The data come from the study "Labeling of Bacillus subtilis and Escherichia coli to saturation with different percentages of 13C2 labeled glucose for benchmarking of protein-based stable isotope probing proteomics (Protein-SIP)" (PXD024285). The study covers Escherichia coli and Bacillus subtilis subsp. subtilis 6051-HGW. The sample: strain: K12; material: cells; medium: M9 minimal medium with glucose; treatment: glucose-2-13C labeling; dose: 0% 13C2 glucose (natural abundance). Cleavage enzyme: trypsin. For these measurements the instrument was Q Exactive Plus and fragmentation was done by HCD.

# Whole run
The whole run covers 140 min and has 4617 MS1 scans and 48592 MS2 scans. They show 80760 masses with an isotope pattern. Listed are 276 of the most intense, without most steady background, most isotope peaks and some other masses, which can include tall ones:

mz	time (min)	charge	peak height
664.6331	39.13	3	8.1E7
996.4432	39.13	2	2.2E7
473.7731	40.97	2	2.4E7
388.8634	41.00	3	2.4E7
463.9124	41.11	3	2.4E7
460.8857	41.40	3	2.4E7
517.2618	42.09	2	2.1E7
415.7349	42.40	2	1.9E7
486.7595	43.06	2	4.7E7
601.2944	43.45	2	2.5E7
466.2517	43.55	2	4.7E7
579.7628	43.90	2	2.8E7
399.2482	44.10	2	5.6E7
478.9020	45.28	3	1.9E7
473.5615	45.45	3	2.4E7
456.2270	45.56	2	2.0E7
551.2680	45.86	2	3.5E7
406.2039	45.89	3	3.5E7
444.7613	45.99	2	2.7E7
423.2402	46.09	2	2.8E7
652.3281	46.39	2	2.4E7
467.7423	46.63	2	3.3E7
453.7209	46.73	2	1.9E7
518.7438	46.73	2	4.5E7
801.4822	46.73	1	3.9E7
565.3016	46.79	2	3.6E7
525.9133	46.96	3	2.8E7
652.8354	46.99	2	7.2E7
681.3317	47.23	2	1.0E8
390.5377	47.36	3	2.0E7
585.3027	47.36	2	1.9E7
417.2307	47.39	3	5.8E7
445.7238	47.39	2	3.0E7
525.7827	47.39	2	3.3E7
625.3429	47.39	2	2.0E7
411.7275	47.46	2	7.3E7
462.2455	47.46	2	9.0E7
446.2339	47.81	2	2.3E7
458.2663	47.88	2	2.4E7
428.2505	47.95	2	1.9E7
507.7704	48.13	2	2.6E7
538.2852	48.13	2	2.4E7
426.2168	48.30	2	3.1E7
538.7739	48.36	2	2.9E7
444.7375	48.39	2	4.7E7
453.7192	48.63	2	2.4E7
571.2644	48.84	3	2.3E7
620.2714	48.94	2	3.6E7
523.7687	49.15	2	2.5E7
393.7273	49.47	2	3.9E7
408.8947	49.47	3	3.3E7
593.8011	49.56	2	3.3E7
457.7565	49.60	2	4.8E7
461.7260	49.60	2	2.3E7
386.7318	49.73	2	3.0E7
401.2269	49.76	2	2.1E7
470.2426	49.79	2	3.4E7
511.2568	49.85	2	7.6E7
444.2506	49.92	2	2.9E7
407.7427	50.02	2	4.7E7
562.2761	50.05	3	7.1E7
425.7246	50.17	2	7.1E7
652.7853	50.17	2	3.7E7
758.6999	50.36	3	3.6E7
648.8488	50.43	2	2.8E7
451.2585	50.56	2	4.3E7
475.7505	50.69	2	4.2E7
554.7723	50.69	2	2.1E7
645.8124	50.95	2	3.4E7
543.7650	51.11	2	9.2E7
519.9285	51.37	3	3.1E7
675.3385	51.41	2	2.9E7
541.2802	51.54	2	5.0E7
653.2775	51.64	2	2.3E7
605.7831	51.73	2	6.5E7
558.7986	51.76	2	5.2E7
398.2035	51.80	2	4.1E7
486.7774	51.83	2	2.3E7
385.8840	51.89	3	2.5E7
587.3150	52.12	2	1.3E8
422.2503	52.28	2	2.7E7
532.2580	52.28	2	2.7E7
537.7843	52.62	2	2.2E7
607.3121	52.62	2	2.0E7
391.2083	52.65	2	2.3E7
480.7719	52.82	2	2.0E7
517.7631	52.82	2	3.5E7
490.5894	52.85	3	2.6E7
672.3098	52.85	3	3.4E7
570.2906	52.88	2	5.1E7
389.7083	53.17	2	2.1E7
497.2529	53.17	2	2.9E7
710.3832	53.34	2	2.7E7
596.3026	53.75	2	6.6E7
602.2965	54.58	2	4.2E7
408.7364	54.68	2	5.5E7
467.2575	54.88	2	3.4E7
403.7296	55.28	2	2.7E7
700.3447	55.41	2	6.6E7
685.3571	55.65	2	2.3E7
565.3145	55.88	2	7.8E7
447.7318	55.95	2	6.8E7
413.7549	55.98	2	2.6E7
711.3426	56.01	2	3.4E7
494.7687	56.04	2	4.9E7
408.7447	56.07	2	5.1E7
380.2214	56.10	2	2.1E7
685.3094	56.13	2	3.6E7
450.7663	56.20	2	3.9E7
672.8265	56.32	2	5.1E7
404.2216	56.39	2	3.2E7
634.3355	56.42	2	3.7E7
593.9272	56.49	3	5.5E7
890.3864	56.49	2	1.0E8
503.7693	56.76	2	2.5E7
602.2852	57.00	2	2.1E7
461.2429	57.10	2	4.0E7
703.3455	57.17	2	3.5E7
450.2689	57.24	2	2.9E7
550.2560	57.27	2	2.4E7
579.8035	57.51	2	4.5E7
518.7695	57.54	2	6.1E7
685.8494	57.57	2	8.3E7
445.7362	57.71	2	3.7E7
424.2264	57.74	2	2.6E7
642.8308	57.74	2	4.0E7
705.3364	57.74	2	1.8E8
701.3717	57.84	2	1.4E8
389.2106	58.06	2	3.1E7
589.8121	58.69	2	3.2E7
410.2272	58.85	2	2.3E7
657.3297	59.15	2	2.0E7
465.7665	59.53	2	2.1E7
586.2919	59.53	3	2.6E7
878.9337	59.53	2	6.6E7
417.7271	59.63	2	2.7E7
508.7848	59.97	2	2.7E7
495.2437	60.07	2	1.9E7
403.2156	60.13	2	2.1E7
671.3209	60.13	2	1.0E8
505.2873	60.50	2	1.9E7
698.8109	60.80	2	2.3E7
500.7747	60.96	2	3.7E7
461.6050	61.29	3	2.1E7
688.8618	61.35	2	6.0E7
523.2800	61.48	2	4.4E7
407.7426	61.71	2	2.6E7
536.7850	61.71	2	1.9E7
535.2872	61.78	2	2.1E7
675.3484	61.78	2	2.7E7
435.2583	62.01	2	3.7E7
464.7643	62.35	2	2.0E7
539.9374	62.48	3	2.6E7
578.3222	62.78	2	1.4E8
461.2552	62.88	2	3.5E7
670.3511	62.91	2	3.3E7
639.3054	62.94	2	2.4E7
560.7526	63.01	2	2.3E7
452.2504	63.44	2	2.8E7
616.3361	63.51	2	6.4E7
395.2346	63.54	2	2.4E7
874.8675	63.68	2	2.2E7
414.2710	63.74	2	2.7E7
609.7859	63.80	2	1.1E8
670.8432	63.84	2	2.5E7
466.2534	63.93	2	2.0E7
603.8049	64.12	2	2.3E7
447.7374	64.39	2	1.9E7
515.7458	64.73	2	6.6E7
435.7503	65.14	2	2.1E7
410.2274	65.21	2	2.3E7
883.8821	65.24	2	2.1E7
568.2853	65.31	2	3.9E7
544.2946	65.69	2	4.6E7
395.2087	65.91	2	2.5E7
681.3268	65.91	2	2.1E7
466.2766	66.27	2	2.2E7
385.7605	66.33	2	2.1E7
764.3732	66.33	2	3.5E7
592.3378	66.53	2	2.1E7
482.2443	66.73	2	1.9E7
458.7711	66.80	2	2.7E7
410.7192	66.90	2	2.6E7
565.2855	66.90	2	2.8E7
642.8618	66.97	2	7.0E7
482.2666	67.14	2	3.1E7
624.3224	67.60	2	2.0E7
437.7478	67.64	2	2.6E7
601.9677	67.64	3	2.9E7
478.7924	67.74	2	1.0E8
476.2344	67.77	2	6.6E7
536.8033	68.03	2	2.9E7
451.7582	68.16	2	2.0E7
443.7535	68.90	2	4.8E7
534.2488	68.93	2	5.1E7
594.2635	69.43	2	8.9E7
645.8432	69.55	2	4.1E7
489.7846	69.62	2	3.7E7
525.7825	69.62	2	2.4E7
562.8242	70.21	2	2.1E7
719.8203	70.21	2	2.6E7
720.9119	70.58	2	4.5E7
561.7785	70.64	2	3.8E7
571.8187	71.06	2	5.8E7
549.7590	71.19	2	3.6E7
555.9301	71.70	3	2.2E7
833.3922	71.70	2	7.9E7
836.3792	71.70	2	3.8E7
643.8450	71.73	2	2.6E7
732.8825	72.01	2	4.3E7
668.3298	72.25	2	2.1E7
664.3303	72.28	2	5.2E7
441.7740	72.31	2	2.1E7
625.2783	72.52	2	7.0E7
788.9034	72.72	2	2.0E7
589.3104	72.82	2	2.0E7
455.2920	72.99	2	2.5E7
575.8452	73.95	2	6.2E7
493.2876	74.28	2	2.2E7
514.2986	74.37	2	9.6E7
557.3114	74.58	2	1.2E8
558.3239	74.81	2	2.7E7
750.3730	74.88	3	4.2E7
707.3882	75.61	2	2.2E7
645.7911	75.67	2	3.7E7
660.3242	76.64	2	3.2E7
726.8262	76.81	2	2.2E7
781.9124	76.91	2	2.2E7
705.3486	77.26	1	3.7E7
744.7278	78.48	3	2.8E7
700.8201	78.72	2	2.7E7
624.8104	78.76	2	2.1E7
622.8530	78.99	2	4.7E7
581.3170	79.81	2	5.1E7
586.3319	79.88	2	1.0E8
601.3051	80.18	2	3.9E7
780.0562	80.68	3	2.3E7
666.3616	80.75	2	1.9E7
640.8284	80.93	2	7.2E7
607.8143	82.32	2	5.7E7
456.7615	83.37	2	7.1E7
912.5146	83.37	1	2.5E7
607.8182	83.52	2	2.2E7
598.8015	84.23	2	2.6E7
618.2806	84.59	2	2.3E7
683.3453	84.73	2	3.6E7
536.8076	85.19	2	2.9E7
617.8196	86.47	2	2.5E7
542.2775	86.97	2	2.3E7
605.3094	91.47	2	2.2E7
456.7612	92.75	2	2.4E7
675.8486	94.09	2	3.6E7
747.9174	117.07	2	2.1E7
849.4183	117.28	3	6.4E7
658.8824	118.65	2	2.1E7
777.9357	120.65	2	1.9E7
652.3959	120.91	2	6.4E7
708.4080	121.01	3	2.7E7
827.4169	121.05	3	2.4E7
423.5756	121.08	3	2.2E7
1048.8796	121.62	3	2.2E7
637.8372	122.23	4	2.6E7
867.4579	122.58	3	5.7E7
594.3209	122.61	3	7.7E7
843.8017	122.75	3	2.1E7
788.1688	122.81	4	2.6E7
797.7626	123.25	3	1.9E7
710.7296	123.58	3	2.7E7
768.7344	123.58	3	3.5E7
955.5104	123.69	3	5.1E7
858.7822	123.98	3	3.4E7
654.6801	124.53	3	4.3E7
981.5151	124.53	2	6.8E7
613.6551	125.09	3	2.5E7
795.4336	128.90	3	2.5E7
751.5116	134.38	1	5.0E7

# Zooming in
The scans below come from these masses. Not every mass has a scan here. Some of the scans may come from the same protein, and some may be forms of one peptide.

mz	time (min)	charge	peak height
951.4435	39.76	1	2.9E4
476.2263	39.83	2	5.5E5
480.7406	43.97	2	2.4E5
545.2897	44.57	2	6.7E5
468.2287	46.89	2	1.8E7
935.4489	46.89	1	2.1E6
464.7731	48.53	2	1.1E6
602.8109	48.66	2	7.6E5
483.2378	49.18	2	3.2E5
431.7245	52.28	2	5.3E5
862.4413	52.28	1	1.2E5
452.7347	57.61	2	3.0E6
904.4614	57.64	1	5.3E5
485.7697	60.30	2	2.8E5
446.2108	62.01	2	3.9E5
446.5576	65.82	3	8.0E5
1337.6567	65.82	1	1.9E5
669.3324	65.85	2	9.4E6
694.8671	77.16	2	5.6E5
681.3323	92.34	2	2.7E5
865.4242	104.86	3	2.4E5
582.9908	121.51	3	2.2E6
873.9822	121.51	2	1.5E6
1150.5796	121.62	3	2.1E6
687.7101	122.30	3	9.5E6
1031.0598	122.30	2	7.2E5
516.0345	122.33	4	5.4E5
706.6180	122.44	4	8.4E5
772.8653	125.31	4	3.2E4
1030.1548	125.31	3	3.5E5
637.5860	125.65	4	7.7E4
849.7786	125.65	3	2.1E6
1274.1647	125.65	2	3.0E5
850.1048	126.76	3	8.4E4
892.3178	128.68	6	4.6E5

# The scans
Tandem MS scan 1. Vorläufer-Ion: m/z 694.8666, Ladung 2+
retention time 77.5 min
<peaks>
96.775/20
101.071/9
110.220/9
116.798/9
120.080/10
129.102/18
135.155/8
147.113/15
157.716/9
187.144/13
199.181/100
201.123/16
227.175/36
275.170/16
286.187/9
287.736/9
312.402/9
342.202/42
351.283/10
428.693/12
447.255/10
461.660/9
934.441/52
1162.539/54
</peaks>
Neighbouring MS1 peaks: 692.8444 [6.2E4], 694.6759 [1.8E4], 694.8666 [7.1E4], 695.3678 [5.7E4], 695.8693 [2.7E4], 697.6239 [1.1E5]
What it could be:
* LIDLGSDEVATAGK: 90%
Source protein: Methyl-accepting chemotaxis protein III (trg, P05704)
Peak identities:
- 129.102: y1-H2O
- 147.113: y1
- 199.181: a2
- 227.175: b2
- 275.170: y3
- 342.202: b3
- 447.255: y5
- 934.441: y10
- 1162.539: y12

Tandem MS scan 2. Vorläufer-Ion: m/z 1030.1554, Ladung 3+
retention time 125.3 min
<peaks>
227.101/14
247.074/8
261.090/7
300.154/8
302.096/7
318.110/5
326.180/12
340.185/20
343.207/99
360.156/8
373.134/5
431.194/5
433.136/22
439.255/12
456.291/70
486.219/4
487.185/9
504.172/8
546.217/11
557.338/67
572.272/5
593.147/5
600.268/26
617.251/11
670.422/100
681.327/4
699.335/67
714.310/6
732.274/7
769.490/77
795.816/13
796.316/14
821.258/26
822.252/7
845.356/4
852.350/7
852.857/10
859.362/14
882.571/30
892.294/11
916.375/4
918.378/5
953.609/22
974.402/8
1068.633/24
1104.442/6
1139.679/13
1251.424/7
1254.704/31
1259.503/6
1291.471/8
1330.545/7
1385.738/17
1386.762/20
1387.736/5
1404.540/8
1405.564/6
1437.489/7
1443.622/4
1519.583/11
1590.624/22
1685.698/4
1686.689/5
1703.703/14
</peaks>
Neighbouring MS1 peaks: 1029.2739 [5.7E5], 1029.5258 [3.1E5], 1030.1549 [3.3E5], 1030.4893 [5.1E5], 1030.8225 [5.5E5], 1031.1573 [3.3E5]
What it could be:
* MEPELVC[+57.0215]DSDDLDALMDADALVITLPAR: 99%
Source protein: Protein YeeZ (yeeZ, P0AD13)
Peak identities:
- 227.101: int. EP
- 247.074: int. MD
- 261.090: b2
- 300.154: int. LDA
- 302.096: int. DAD
- 318.110: int. MDA
- 326.180: y3-NH3
- 340.185: int. PEL
- 343.207: y3
- 360.156: int. LMD
- 373.134: int. DADA
- 431.194: int. DALM
- 433.136: int. MDAD
- 439.255: int. PELV
- 456.291: y4
- 487.185: b4
- 557.338: y5
- 572.272: a5
- 600.268: b5
- 670.422: y6
- 681.327: b6-H2O
- 699.335: b6
- 714.310: int. PELVC[+57.0215]D
- 769.490: y7
- 859.362: b7
- 882.571: y8
- 953.609: y9
- 1068.633: y10
- 1139.679: y11
- 1254.704: y12
- 1291.471: b11
- 1385.738: y13
- 1519.583: b13
- 1590.624: b14
- 1685.698: b15-H2O
- 1686.689: b15-H2O M+1
- 1703.703: b15

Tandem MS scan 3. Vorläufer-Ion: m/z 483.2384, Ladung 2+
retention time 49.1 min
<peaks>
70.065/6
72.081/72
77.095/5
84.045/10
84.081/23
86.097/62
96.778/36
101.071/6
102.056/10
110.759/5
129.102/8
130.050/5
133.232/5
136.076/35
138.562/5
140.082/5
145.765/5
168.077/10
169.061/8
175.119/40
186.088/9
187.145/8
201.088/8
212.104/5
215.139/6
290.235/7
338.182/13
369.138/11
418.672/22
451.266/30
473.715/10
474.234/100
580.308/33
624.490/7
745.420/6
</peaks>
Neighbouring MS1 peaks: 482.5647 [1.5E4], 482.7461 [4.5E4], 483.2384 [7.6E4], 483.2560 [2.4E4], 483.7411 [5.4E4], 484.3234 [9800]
What it could be:
* QGAEEIYR: 99%
Source protein: Methyl-accepting chemotaxis protein III (trg, P05704)
Peak identities:
- 84.045: imm E-H2O
- 86.097: imm L/I
- 101.071: a1
- 102.056: imm E
- 136.076: imm Y
- 168.077: b2-H2O
- 169.061: b2-NH3
- 175.119: y1
- 186.088: b2
- 201.088: int. AE
- 338.182: y2
- 369.138: b4-NH3
- 451.266: y3
- 474.234: parent-H2O++
- 580.308: y4

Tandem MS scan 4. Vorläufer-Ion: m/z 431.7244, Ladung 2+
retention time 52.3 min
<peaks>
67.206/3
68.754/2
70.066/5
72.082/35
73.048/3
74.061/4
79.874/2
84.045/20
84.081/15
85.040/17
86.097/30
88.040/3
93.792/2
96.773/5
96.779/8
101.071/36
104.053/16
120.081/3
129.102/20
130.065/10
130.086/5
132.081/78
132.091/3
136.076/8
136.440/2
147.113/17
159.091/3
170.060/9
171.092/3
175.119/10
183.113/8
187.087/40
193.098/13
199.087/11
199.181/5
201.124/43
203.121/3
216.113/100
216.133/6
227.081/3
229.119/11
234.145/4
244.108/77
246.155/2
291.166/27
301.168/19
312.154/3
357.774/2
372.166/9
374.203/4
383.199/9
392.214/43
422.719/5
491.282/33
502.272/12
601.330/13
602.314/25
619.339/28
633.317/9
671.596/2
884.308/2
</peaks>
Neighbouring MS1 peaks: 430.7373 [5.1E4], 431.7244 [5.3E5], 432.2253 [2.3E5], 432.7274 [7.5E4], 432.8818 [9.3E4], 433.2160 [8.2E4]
What it could be:
* GWQVTGSK: 99%
Source protein: Protein YeeZ (yeeZ, P0AD13)
Peak identities:
- 72.082: imm V
- 74.061: imm T
- 84.045: imm Q-NH3
- 84.081: imm K-NH3
- 101.071: imm Q
- 129.102: y1-H2O
- 130.086: y1-NH3
- 147.113: y1
- 159.091: imm W
- 183.113: int. VT-H2O
- 201.124: int. VT
- 216.113: a2
- 216.133: y2-H2O
- 234.145: y2
- 244.108: b2
- 291.166: y3
- 301.168: y6-H2O++
- 372.166: b3
- 374.203: y4-H2O
- 392.214: y4
- 422.719: parent-H2O++
- 491.282: y5
- 601.330: y6-H2O
- 602.314: y6-NH3
- 619.339: y6

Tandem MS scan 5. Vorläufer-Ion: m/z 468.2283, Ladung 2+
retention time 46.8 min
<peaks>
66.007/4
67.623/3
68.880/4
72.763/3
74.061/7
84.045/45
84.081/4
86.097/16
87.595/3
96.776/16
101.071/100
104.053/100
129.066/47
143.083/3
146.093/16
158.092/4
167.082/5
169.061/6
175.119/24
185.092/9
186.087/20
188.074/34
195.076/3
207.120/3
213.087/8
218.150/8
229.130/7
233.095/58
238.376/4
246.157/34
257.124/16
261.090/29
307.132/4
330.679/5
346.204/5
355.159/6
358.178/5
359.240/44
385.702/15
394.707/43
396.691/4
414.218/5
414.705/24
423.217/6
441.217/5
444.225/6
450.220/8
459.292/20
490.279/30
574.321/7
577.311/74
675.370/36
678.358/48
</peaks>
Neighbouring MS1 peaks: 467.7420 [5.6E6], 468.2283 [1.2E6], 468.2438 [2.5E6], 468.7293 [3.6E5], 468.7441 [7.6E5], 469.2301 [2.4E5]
What it could be:
* METDLQAK: 99%
Source protein: Chaperone protein Skp (skp, P0AEU9)
Peak identities:
- 74.061: imm T
- 84.045: imm E-H2O
- 84.081: imm K-NH3
- 86.097: imm L/I
- 101.071: imm Q
- 104.053: imm M
- 218.150: y2
- 233.095: a2
- 261.090: b2
- 346.204: y3
- 459.292: y4
- 574.321: y5
- 675.370: y6
Probably co-isolated: AGQTSMIAR, 2+, precursor 467.74. Ions: b2 129.066, y1 175.119, y2 246.157, b3 257.124, y3 359.240, y4 490.279, y5 577.311, y6 678.358

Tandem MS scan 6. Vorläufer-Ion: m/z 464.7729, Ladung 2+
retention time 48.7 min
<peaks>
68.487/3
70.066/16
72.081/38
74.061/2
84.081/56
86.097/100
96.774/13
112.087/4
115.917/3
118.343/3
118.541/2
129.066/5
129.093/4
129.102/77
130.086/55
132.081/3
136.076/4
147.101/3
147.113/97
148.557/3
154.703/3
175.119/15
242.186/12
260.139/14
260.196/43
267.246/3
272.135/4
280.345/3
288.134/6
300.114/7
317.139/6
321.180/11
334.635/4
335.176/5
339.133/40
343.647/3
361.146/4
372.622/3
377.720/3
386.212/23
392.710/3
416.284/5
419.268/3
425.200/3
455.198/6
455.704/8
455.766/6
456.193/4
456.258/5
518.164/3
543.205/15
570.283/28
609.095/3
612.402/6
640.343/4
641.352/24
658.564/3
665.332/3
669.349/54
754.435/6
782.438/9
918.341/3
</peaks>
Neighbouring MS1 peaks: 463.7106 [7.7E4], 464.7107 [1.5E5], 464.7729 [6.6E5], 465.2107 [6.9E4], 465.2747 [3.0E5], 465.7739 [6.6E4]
What it could be:
* C[+57.0215]RPVGVLK: 98%
Source protein: Inorganic pyrophosphatase (ppa, P0A7B0)
Peak identities:
- 70.066: imm P
- 72.081: imm V
- 84.081: imm K-NH3
- 86.097: imm L/I
- 112.087: imm R-NH3
- 129.102: y1-H2O
- 130.086: y1-NH3
- 147.113: y1
- 242.186: y2-H2O
- 260.196: y2
- 300.114: b2-NH3
- 317.139: b2
- 335.176: b6++
- 416.284: y4
- 455.766: parent-H2O++
- 456.258: parent-NH3++
- 570.283: b5
- 612.402: y6
- 641.352: a6
- 669.349: b6
- 754.435: a7
- 782.438: b7

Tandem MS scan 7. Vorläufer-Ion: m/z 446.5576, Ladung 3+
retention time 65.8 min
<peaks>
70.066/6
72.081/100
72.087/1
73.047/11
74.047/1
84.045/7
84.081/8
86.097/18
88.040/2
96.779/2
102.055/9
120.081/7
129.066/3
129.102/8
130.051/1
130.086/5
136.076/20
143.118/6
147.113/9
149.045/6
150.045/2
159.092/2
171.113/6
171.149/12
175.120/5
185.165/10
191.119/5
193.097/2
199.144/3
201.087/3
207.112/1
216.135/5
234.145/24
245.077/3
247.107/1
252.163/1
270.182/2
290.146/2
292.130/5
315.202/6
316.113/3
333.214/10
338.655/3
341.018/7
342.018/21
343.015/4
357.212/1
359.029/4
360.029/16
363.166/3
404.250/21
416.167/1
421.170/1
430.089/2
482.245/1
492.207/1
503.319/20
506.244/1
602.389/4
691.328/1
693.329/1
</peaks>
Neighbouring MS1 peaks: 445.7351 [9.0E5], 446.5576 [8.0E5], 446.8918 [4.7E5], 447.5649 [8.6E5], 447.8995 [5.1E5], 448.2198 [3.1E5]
What it could be:
* AGYAEDEVVAVSK: 99%
Source protein: Autonomous glycyl radical cofactor (grcA, P68067)
Peak identities:
- 72.081: imm V
- 84.045: imm E-H2O
- 84.081: imm K-NH3
- 88.040: imm D
- 102.055: imm E
- 129.066: b2
- 129.102: y1-H2O
- 130.086: y1-NH3
- 136.076: imm Y
- 143.118: int. VA-CO
- 147.113: y1
- 171.113: int. VA
- 171.149: int. VV-CO
- 199.144: int. VV
- 201.087: int. AE
- 216.135: y2-H2O
- 234.145: y2
- 245.077: int. ED
- 252.163: y5++
- 270.182: int. VVA
- 292.130: b3
- 315.202: y3-H2O
- 316.113: int. AED
- 333.214: y3
- 357.212: y7-H2O++
- 363.166: b4
- 404.250: y4
- 421.170: int. GYAE
- 492.207: b5
- 503.319: y5
- 602.389: y6

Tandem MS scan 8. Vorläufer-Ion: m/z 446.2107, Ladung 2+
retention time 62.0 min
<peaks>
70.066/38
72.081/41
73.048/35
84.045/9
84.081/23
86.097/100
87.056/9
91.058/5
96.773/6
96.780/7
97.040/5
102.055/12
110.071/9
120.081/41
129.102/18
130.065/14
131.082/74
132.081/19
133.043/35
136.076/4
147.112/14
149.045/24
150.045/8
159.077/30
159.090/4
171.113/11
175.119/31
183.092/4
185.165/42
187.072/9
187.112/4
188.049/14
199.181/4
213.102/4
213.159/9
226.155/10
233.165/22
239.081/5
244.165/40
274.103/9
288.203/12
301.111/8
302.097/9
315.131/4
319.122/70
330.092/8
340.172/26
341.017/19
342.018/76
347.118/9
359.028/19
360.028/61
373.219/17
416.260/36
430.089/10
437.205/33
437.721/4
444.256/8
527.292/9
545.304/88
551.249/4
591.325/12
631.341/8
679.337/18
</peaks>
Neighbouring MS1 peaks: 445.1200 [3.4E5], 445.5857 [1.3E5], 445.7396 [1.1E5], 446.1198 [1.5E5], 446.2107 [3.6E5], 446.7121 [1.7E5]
What it could be: no peptide assigned

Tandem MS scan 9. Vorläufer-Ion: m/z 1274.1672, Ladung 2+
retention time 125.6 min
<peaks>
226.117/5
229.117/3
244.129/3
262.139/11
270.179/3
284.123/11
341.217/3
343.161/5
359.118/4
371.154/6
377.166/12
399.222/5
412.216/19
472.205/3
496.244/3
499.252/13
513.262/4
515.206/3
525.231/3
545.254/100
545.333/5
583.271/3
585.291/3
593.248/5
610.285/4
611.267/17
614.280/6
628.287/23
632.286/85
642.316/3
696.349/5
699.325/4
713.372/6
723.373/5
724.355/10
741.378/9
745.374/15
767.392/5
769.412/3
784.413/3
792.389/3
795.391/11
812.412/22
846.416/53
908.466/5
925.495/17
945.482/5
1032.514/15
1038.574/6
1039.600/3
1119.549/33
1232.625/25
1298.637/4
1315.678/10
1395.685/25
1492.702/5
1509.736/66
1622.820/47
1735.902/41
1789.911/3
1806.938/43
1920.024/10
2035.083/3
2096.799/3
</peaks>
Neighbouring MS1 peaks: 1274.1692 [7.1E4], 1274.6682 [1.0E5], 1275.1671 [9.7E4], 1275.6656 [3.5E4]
What it could be:
* LGVENDIALLNYLSSVTLSPADKD: 99%
Source protein: Transcriptional regulatory protein RcsB (rcsB, P69409)
Peak identities:
- 229.117: int. VE
- 244.129: y2-H2O
- 262.139: y2
- 270.179: b3
- 284.123: int. PAD
- 341.217: int. LLN
- 343.161: int. VEN
- 359.118: int. END
- 371.154: int. SPAD
- 377.166: y3
- 399.222: b4
- 412.216: int. PADK
- 513.262: b5
- 545.254: y5
- 610.285: b6-H2O
- 611.267: b6-NH3
- 614.280: y6-H2O
- 628.287: b6
- 632.286: y6
- 724.355: b7-NH3
- 741.378: b7
- 745.374: y7
- 784.413: a8
- 795.391: b8-NH3
- 812.412: b8
- 846.416: y8
- 908.466: b9-NH3
- 925.495: b9
- 945.482: y9
- 1032.514: y10
- 1038.574: b10
- 1119.549: y11
- 1232.625: y12
- 1315.678: b12
- 1395.685: y13
- 1492.702: y14-NH3
- 1509.736: y14
- 1622.820: y15
- 1735.902: y16
- 1789.911: y17-NH3
- 1806.938: y17
- 1920.024: y18

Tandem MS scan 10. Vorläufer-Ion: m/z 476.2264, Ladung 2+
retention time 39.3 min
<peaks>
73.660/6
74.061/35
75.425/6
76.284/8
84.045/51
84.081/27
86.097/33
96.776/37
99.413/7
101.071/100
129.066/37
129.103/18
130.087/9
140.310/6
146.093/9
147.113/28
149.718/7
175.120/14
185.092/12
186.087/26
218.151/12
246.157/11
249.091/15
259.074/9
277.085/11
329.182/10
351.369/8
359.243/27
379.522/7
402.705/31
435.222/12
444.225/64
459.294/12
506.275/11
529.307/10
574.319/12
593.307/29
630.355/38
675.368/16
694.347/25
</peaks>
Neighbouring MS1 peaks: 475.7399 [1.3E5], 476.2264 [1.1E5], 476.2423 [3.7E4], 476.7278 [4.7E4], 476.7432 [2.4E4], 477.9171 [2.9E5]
Relative to scan 5, this peptide measures about 16.00 Da heavier. Shared peaks include scan 5's y2, y4, y5 and y6. Moved by the same mass: that scan's b2 to 277.085.
What it could be:
* M[+15.9949]ETDLQAK: 99%
Source protein: Chaperone protein Skp (skp, P0AEU9)
Peak identities:
- 74.061: imm T
- 84.045: imm E-H2O
- 84.081: imm K-NH3
- 86.097: imm L/I
- 101.071: imm Q
- 129.103: y1-H2O
- 130.087: y1-NH3
- 147.113: y1
- 218.151: y2
- 249.091: a2
- 259.074: b2-H2O
- 277.085: b2
- 329.182: y3-NH3
- 402.705: y7++
- 444.225: parent-CH4SO++
- 459.294: y4
- 574.319: y5
- 675.368: y6

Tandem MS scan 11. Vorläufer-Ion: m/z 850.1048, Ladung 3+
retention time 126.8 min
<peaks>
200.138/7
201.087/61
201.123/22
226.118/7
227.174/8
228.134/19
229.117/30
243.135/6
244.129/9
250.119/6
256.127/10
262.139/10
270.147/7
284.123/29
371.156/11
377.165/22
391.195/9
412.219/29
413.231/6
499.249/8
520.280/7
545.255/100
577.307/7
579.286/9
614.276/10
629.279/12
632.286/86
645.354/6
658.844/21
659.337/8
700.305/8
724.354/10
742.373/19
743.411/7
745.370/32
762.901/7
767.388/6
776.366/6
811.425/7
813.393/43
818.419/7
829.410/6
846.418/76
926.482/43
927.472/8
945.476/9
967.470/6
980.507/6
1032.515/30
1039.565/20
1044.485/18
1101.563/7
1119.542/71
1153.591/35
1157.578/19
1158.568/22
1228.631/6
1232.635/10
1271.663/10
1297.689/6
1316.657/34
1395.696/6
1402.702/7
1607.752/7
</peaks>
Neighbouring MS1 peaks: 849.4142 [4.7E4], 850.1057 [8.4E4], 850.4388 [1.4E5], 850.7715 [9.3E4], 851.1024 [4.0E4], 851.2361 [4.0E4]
Against scan 9, the neutral mass is about 0.97 Da heavier. Recurring here: that scan's y6, y7, y8, y9, y10, y11, y12 and y13. Shifted by that mass: that scan's b8 to 813.393, b9 to 926.482, b10 to 1039.565, b12 to 1316.657.
What it could be:
* LGVEN[+0.9840]DIALLNYLSSVTLSPADKD: 90%
Source protein: Transcriptional regulatory protein RcsB (rcsB, P69409)
Peak identities:
- 200.138: int. LN-CO
- 201.123: int. LS
- 227.174: int. LL
- 228.134: int. LN
- 229.117: int. VE
- 244.129: y2-H2O
- 256.127: int. SPA
- 262.139: y2
- 284.123: int. PAD
- 371.156: int. SPAD
- 377.165: y3
- 391.195: int. LNY
- 412.219: int. PADK
- 545.255: y5
- 614.276: y6-H2O
- 629.279: b6
- 632.286: y6
- 724.354: b7-H2O
- 745.370: y7
- 813.393: b8
- 846.418: y8
- 926.482: b9
- 927.472: y9-H2O
- 945.476: y9
- 1032.515: y10
- 1039.565: b10
- 1119.542: y11
- 1153.591: b11
- 1232.635: y12
- 1316.657: b12
- 1395.696: y13

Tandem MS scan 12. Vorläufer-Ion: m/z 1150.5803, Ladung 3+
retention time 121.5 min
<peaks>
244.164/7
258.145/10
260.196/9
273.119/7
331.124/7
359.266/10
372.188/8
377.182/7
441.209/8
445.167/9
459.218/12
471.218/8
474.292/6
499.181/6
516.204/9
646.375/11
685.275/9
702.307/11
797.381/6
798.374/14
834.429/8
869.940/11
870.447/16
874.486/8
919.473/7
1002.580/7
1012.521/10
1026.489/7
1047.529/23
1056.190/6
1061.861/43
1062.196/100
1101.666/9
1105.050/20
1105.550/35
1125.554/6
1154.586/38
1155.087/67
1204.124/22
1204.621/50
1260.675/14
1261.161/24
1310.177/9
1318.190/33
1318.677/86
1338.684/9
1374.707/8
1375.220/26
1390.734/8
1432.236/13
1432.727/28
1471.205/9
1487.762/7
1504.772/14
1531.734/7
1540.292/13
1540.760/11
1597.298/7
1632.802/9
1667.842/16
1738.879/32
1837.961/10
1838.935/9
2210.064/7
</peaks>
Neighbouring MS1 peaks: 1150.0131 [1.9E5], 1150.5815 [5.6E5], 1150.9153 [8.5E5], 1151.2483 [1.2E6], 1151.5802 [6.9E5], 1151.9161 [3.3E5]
What it could be:
* SVANSQDIDLVVDANAVAYNSSDVKDITADVLK: 99%
Source protein: Chaperone protein Skp (skp, P0AEU9)
Peak identities:
- 258.145: b3
- 260.196: y2
- 273.119: int. ANS
- 331.124: int. SQD
- 359.266: y3
- 372.188: b4
- 441.209: b5-H2O
- 445.167: int. NSQD
- 459.218: b5
- 474.292: y4
- 646.375: y6
- 685.275: b7-NH3
- 702.307: b7
- 797.381: b8-H2O
- 798.374: b8-NH3
- 834.429: y15++
- 869.940: y16++
- 870.447: y16++ M+1
- 874.486: y8
- 919.473: y17++
- 1002.580: y9
- 1026.489: b10-NH3
- 1047.529: y20++
- 1101.666: y10
- 1105.050: y21++
- 1105.550: y21++ M+1
- 1125.554: b11-NH3
- 1154.586: y22++
- 1155.087: y22++ M+1
- 1204.124: y23++
- 1204.621: y23++ M+1
- 1260.675: y24++
- 1318.190: y25++
- 1374.707: y26++
- 1375.220: y26++ M+1
- 1390.734: y13
- 1432.236: y27++
- 1432.727: y27++ M+1
- 1487.762: y14-NH3
- 1504.772: y14
- 1667.842: y15
- 1738.879: y16
- 1837.961: y17

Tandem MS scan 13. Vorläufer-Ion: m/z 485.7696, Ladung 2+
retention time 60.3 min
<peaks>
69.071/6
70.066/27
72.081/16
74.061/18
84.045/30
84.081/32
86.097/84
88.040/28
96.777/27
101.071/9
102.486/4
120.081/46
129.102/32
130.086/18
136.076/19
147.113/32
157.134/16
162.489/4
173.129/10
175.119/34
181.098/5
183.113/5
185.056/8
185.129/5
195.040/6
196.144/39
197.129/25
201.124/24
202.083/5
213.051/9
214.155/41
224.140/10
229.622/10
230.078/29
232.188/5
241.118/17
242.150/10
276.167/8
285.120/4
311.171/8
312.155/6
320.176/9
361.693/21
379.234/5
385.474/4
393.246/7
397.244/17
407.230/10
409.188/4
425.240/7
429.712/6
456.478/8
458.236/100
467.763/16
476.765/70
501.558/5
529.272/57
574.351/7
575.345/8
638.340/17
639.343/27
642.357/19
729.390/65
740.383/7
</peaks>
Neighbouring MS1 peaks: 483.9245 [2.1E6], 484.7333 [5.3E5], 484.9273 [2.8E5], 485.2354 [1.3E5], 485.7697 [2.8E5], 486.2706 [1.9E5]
What it could be:
* QLSLAPGER: 99%
Source protein: Cell division protein FtsP (ftsP, P26648)
Peak identities:
- 70.066: imm P
- 84.045: imm E-H2O
- 86.097: imm L/I
- 101.071: a1
- 157.134: int. LA-CO
- 173.129: int. LS-CO
- 175.119: y1
- 183.113: int. LS-H2O
- 185.129: int. LA
- 201.124: int. LS
- 214.155: a2
- 224.140: b2-H2O
- 229.622: y4++
- 242.150: b2
- 311.171: b3-H2O
- 312.155: b3-NH3
- 425.240: b4-NH3
- 458.236: y4
- 476.765: parent-H2O++
- 529.272: y5
- 642.357: y6
- 729.390: y7

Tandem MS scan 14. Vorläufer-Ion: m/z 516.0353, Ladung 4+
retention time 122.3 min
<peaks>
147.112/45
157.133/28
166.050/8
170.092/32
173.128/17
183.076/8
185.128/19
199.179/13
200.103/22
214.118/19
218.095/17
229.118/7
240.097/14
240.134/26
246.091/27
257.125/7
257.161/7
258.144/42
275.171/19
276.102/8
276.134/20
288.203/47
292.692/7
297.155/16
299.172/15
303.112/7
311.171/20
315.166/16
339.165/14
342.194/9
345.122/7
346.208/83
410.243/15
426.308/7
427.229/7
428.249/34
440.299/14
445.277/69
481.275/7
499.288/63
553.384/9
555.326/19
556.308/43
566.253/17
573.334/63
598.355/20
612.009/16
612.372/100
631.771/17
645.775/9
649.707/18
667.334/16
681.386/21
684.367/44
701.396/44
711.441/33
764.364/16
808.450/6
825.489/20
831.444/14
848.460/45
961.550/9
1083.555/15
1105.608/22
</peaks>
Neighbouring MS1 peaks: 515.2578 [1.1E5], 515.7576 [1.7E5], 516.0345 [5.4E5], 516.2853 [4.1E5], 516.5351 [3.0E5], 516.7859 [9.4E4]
What it could be:
* ADKIAIVNMGSLFQQVAQK: 99%
Source protein: Chaperone protein Skp (skp, P0AEU9)
Peak identities:
- 147.112: y1
- 157.133: int. IA-CO
- 185.128: int. IA
- 200.103: int. AQ
- 214.118: int. VN
- 218.095: int. NM-CO
- 246.091: int. NM
- 257.125: int. QQ
- 257.161: y2-H2O
- 258.144: y2-NH3
- 275.171: y2
- 276.102: int. MGS
- 276.134: int. FQ
- 297.155: b3-H2O
- 299.172: int. QVA
- 303.112: int. NMG
- 315.166: b3
- 346.208: y3
- 410.243: b4-H2O
- 426.308: int. KIAI
- 427.229: int. QQVA
- 428.249: b4
- 445.277: y4
- 481.275: y8++
- 499.288: b5
- 556.308: y5-NH3
- 573.334: y5
- 612.372: b6
- 667.334: y12-NH3++
- 684.367: y6-NH3
- 701.396: y6
- 711.441: b7
- 808.450: b8-NH3
- 825.489: b8
- 831.444: y7-NH3
- 848.460: y7
- 961.550: y8
- 1083.555: b11-NH3
- 1105.608: y10

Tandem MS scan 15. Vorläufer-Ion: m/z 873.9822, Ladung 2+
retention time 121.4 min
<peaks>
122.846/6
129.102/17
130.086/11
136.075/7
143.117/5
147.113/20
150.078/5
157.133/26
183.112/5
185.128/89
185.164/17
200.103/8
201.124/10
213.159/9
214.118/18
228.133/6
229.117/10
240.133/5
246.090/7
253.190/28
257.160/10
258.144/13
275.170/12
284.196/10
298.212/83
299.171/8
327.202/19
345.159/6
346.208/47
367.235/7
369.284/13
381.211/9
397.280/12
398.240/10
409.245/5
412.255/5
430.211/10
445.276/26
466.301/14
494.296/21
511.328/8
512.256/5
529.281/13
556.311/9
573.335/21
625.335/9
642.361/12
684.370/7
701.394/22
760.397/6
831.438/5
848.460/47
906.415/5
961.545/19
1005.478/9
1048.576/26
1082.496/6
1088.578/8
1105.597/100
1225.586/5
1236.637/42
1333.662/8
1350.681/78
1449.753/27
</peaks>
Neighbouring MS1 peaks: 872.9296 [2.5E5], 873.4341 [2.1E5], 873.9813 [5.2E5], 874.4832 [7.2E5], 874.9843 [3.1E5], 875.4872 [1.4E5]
Against scan 14, this peptide measures about 314.16 Da lighter. Shared peaks include scan 14's y2, y3, y4, y5, y6, y7, y8 and y10. Shifted by that mass: scan 14's b5 to 185.128 (b2 here), b6 to 298.212 (b3 here), b7 to 397.280 (b4 here), b8 to 511.328 (b5 here).
What it could be:
* IAIVNMGSLFQQVAQK: 99%
Source protein: Chaperone protein Skp (skp, P0AEU9)
Peak identities:
- 129.102: y1-H2O
- 130.086: y1-NH3
- 147.113: y1
- 157.133: a2
- 183.112: int. SL-H2O
- 185.128: b2
- 185.164: int. IV-CO
- 200.103: int. AQ
- 201.124: int. SL
- 213.159: int. IV
- 214.118: int. VN
- 228.133: int. QV
- 246.090: int. NM
- 257.160: y2-H2O
- 258.144: y2-NH3
- 275.170: y2
- 284.196: int. AIV
- 298.212: b3
- 299.171: int. QVA
- 327.202: int. IVN
- 345.159: int. VNM
- 346.208: y3
- 369.284: a4
- 397.280: b4
- 398.240: int. AIVN
- 445.276: y4
- 494.296: b5-NH3
- 511.328: b5
- 556.311: y5-NH3
- 573.335: y5
- 625.335: b6-NH3
- 642.361: b6
- 684.370: y6-NH3
- 701.394: y6
- 831.438: y7-NH3
- 848.460: y7
- 961.545: y8
- 1048.576: y9
- 1088.578: y10-NH3
- 1105.597: y10
- 1236.637: y11
- 1333.662: y12-NH3
- 1350.681: y12
- 1449.753: y13

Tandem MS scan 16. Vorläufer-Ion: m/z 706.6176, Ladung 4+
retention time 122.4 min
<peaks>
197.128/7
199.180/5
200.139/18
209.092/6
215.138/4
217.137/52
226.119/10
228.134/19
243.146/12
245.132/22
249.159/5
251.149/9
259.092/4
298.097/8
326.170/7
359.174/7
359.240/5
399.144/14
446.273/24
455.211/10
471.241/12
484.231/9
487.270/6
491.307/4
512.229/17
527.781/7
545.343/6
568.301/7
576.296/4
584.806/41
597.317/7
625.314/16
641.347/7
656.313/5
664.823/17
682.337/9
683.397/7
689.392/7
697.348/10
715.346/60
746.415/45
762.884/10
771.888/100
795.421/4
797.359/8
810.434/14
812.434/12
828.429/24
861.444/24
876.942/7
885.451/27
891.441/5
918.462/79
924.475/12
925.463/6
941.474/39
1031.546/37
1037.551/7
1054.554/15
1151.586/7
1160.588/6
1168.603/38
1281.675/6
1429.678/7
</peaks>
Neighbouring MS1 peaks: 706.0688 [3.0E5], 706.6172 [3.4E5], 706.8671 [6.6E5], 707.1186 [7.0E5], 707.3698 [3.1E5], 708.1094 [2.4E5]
What it could be:
* MLNKPVEELNIITC[+57.0215]HLGN[+0.9840]GGSVSAIR: 99%
Source protein: Acetate kinase (ackA, P0A6A5)
Peak identities:
- 197.128: int. PV
- 200.139: int. LN-CO
- 215.138: int. IT
- 217.137: a2
- 228.134: int. LN
- 243.146: int. NK
- 245.132: b2
- 251.149: int. HL
- 259.092: int. EE
- 298.097: int. C[+57.0215]H
- 326.170: int. PVE
- 359.174: b3
- 359.240: y3
- 399.144: int. TC[+57.0215]H
- 446.273: y4
- 455.211: int. PVEE
- 471.241: b8++
- 487.270: b4
- 512.229: int. ITC[+57.0215]H
- 527.781: b9++
- 545.343: y5
- 568.301: int. PVEEL
- 576.296: b10-NH3++
- 584.806: b10++
- 641.347: b11++
- 656.313: y13-NH3++
- 664.823: y13++
- 682.337: int. PVEELN
- 683.397: b6
- 689.392: y7
- 715.346: y14++
- 746.415: y8
- 762.884: y15-H2O++
- 771.888: y15++
- 812.434: b7
- 828.429: b14++
- 861.444: y9
- 876.942: y17-NH3++
- 885.451: y17++
- 918.462: y10
- 941.474: b8
- 1031.546: y11
- 1054.554: b9
- 1151.586: b10-NH3
- 1160.588: y22-NH3++
- 1168.603: b10
- 1281.675: b11
- 1429.678: y14

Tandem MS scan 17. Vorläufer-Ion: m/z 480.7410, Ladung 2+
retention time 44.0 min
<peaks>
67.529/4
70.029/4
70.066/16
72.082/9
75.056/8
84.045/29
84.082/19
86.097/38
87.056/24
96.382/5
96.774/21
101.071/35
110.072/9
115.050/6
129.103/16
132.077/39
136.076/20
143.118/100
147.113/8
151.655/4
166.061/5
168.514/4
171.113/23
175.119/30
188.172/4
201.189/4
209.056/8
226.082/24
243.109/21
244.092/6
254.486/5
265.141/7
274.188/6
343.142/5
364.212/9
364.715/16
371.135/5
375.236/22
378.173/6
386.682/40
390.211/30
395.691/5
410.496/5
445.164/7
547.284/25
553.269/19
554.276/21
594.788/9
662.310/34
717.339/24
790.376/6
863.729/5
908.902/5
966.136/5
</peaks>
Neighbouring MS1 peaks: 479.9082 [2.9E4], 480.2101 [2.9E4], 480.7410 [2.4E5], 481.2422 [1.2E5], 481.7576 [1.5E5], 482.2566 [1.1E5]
What it could be:
* GIQDGDTVR: 99%
Source protein: Biotin sulfoxide reductase (bisC, P20099)
Peak identities:
- 72.082: imm V
- 84.045: imm Q-NH3
- 86.097: imm L/I
- 101.071: imm Q
- 143.118: a2
- 171.113: b2
- 175.119: y1
- 265.141: y5-H2O++
- 274.188: y2
- 375.236: y3
- 386.682: y7-H2O++
- 395.691: y7++
- 547.284: y5
- 662.310: y6
- 790.376: y7

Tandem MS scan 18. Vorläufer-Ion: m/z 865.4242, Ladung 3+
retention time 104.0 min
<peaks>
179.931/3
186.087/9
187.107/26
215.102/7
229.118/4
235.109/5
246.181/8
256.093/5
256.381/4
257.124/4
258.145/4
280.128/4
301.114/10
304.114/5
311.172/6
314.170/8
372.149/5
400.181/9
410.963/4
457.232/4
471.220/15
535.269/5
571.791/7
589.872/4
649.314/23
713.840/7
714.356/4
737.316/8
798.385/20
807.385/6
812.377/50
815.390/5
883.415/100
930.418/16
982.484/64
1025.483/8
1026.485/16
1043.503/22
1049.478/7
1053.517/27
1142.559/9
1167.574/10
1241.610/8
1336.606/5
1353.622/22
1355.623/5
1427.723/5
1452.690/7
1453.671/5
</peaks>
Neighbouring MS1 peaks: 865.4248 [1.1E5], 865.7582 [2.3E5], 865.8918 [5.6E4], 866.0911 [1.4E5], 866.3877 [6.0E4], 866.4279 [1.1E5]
Against scan 12, this peptide measures about 855.47 Da lighter. Shared peaks include that scan's b3. Shifted by that mass: scan 12's y13 to 535.269 (y5 here), y14 to 649.314 (y6 here), y15 to 812.377 (y7 here), y16 to 883.415 (y8 here), y17 to 982.484 (y9 here).
What it could be:
* SVANSQDIDLVVDANAVAYNSSDVK: 99%
Source protein: Chaperone protein Skp (skp, P0AEU9)
Peak identities:
- 186.087: int. AN
- 187.107: b2
- 215.102: int. VD
- 229.118: int. DI
- 235.109: int. AY
- 246.181: y2
- 257.124: int. ANA
- 258.145: b3
- 301.114: int. DAN
- 314.170: int. VVD
- 372.149: int. DANA
- 400.181: int. VDAN
- 457.232: int. DIDL
- 535.269: y5
- 649.314: y6
- 812.377: y7
- 815.390: b8
- 883.415: y8
- 930.418: b9
- 982.484: y9
- 1025.483: b10-H2O
- 1026.485: b10-NH3
- 1043.503: b10
- 1053.517: y10
- 1142.559: b11
- 1167.574: y11
- 1336.606: y13-NH3
- 1353.622: y13
- 1452.690: y14

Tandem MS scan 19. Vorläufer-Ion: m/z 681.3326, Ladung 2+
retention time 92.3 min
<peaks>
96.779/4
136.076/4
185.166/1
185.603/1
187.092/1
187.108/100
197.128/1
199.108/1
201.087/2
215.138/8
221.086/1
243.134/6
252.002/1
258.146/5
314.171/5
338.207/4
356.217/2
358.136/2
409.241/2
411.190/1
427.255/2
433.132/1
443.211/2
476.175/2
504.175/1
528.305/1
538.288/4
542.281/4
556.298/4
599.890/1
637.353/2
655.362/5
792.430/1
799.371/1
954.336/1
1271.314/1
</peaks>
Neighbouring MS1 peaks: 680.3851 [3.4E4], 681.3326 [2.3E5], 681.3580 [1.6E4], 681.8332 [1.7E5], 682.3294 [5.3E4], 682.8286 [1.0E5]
What it could be:
* EILAEVYNGDAPA: 99%
Source protein: Porphobilinogen deaminase (hemC, Q8XAP3)
Peak identities:
- 136.076: imm Y
- 187.108: y2
- 201.087: int. AE
- 215.138: a2
- 243.134: b2
- 258.146: y3
- 314.171: int. LAE
- 338.207: b3-H2O
- 356.217: b3
- 358.136: int. NGDA
- 409.241: b4-H2O
- 427.255: b4
- 528.305: a5
- 538.288: b5-H2O
- 556.298: b5
- 637.353: b6-H2O
- 655.362: b6

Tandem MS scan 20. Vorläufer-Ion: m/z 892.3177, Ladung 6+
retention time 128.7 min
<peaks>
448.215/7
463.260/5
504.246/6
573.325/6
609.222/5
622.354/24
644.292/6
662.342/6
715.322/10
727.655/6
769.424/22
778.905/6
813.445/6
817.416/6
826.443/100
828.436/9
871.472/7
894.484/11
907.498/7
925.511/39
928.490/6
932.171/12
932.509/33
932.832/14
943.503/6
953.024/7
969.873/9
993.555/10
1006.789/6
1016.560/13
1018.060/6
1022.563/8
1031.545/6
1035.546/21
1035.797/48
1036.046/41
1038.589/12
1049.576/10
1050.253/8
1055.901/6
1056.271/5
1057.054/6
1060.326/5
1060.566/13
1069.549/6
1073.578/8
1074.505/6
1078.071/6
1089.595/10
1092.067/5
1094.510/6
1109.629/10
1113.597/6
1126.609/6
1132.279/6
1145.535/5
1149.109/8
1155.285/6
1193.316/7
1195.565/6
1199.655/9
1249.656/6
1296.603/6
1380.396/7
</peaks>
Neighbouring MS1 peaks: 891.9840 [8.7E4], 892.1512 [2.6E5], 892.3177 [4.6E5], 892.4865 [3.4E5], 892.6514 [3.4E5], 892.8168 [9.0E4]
What it could be: no reliable match

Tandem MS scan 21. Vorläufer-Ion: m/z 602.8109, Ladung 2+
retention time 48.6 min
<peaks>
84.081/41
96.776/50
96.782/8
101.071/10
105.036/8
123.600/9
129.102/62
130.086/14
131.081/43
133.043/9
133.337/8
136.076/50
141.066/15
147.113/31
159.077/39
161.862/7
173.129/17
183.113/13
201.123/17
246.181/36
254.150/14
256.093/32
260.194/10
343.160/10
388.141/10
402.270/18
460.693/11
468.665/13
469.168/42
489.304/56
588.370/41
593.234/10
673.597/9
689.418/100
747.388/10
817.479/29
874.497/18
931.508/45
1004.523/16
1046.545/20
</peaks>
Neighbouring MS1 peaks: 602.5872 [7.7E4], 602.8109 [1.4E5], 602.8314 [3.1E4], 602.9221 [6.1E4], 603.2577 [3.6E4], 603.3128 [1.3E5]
What it could be:
* ASDGGQTVSGVVK: 99%
Source protein: Methyl-accepting chemotaxis protein III (trg, P05704)
Peak identities:
- 84.081: imm K-NH3
- 101.071: imm Q
- 129.102: y1-H2O
- 130.086: y1-NH3
- 131.081: a2
- 141.066: b2-H2O
- 147.113: y1
- 159.077: b2
- 173.129: int. TV-CO
- 183.113: int. TV-H2O
- 201.123: int. TV
- 246.181: y2
- 256.093: b3-H2O
- 388.141: b5
- 402.270: y4
- 489.304: y5
- 588.370: y6
- 689.418: y7
- 817.479: y8
- 874.497: y9
- 931.508: y10
- 1046.545: y11

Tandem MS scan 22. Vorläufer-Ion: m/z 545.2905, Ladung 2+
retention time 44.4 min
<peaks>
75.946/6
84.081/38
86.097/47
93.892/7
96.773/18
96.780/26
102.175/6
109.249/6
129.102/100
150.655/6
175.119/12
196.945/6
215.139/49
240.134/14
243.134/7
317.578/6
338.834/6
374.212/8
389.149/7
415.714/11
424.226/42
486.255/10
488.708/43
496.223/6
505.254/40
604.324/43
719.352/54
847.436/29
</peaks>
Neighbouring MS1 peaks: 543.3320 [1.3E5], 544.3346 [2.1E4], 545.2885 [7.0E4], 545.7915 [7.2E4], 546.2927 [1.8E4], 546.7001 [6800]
What it could be:
* LEKDVMAQR: 99%
Source protein: Chaperone protein Skp (skp, P0AEU9)
Peak identities:
- 84.081: imm K-NH3
- 86.097: imm L/I
- 175.119: y1
- 215.139: a2
- 243.134: b2
- 374.212: y3
- 415.714: y7-NH3++
- 424.226: y7++
- 486.255: b4
- 505.254: y4
- 604.324: y5
- 719.352: y6
- 847.436: y7

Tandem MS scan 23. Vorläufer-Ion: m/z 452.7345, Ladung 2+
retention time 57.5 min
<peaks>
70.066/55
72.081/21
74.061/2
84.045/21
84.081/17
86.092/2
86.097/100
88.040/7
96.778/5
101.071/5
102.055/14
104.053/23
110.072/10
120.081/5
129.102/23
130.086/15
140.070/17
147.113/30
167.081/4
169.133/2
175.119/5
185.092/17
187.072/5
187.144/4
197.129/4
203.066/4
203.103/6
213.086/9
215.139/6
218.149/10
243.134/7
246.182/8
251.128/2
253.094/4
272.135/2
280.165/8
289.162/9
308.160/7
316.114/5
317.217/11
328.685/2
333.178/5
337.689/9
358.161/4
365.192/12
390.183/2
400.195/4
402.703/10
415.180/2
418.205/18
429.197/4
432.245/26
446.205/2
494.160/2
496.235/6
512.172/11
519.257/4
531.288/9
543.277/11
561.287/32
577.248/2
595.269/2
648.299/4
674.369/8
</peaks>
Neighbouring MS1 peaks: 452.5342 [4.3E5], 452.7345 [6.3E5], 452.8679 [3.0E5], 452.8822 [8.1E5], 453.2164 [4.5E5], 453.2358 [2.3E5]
What it could be:
* ETLEDAVK: 99%
Source protein: Autonomous glycyl radical cofactor (grcA, P68067)
Peak identities:
- 72.081: imm V
- 74.061: imm T
- 84.045: imm E-H2O
- 84.081: imm K-NH3
- 86.097: imm L/I
- 88.040: imm D
- 102.055: a1
- 129.102: y1-H2O
- 130.086: y1-NH3
- 147.113: y1
- 187.072: int. DA
- 187.144: int. TL-CO
- 197.129: int. TL-H2O
- 203.103: a2
- 213.086: b2-H2O
- 215.139: int. TL
- 243.134: int. LE
- 246.182: y2
- 316.114: int. EDA
- 317.217: y3
- 328.685: y6-H2O++
- 337.689: y6++
- 358.161: int. LED
- 415.180: int. EDAV
- 429.197: int. LEDA
- 432.245: y4
- 543.277: y5-H2O
- 561.287: y5
- 674.369: y6
Probably co-isolated: HGLGMSDQIENR, 3+, precursor 452.88. Ions: y1 175.119, y2 289.162, b4 365.192, y3 418.205, b5 496.235, y4 531.288

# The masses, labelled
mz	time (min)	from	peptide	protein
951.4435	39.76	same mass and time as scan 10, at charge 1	M[+15.9949]ETDLQAK	skp
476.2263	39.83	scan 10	M[+15.9949]ETDLQAK	skp
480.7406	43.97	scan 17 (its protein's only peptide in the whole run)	GIQDGDTVR	bisC (rests on one peptide)
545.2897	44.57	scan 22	LEKDVMAQR	skp
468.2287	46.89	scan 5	METDLQAK	skp
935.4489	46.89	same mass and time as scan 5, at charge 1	METDLQAK	skp
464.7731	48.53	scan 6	C[+57.0215]RPVGVLK	ppa
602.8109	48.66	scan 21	ASDGGQTVSGVVK	trg
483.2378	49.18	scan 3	QGAEEIYR	trg
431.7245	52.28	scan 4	GWQVTGSK	yeeZ
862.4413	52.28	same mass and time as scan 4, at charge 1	GWQVTGSK	yeeZ
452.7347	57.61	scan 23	ETLEDAVK	grcA
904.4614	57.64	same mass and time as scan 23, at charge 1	ETLEDAVK	grcA
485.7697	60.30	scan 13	QLSLAPGER	ftsP
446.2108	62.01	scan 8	no label	-
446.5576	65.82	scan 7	AGYAEDEVVAVSK	grcA
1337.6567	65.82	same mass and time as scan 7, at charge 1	AGYAEDEVVAVSK	grcA
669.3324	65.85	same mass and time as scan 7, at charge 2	AGYAEDEVVAVSK	grcA
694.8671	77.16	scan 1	LIDLGSDEVATAGK	trg
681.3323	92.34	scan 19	EILAEVYNGDAPA	hemC
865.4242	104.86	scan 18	SVANSQDIDLVVDANAVAYNSSDVK	skp
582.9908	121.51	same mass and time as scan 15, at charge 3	IAIVNMGSLFQQVAQK	skp
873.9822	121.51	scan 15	IAIVNMGSLFQQVAQK	skp
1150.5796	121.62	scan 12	SVANSQDIDLVVDANAVAYNSSDVKDITADVLK	skp
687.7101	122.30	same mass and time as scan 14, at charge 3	ADKIAIVNMGSLFQQVAQK	skp
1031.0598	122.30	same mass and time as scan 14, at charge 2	ADKIAIVNMGSLFQQVAQK	skp
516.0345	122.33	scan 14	ADKIAIVNMGSLFQQVAQK	skp
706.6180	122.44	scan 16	MLNKPVEELNIITC[+57.0215]HLGN[+0.9840]GGSVSAIR	ackA
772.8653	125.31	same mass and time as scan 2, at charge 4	MEPELVC[+57.0215]DSDDLDALMDADALVITLPAR	yeeZ
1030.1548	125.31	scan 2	MEPELVC[+57.0215]DSDDLDALMDADALVITLPAR	yeeZ
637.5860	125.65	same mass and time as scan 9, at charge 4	LGVENDIALLNYLSSVTLSPADKD	rcsB
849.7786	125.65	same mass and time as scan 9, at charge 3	LGVENDIALLNYLSSVTLSPADKD	rcsB
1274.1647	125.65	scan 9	LGVENDIALLNYLSSVTLSPADKD	rcsB
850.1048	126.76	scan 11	LGVEN[+0.9840]DIALLNYLSSVTLSPADKD	rcsB
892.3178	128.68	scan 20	no label	-

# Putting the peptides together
- Scans 1, 3 and 21: 3 peptides of Methyl-accepting chemotaxis protein III (trg, P05704). These scans cover residues 280-287, 345-357 and 435-448 of its 546 residues.
- Scans 2 and 4: 2 peptides of Protein YeeZ (yeeZ, P0AD13). These scans cover residues 24-31 and 52-79 of its 274 residues.
- Scans 5, 10, 12, 14, 15, 18 and 22: 6 peptides of Chaperone protein Skp (skp, P0AEU9). These scans cover residues 21-39, 60-67, 83-91 and 126-158 of its 161 residues.
- Scans 7 and 23: 2 peptides of Autonomous glycyl radical cofactor (grcA, P68067). These scans cover residues 36-48 and 81-88 of its 127 residues.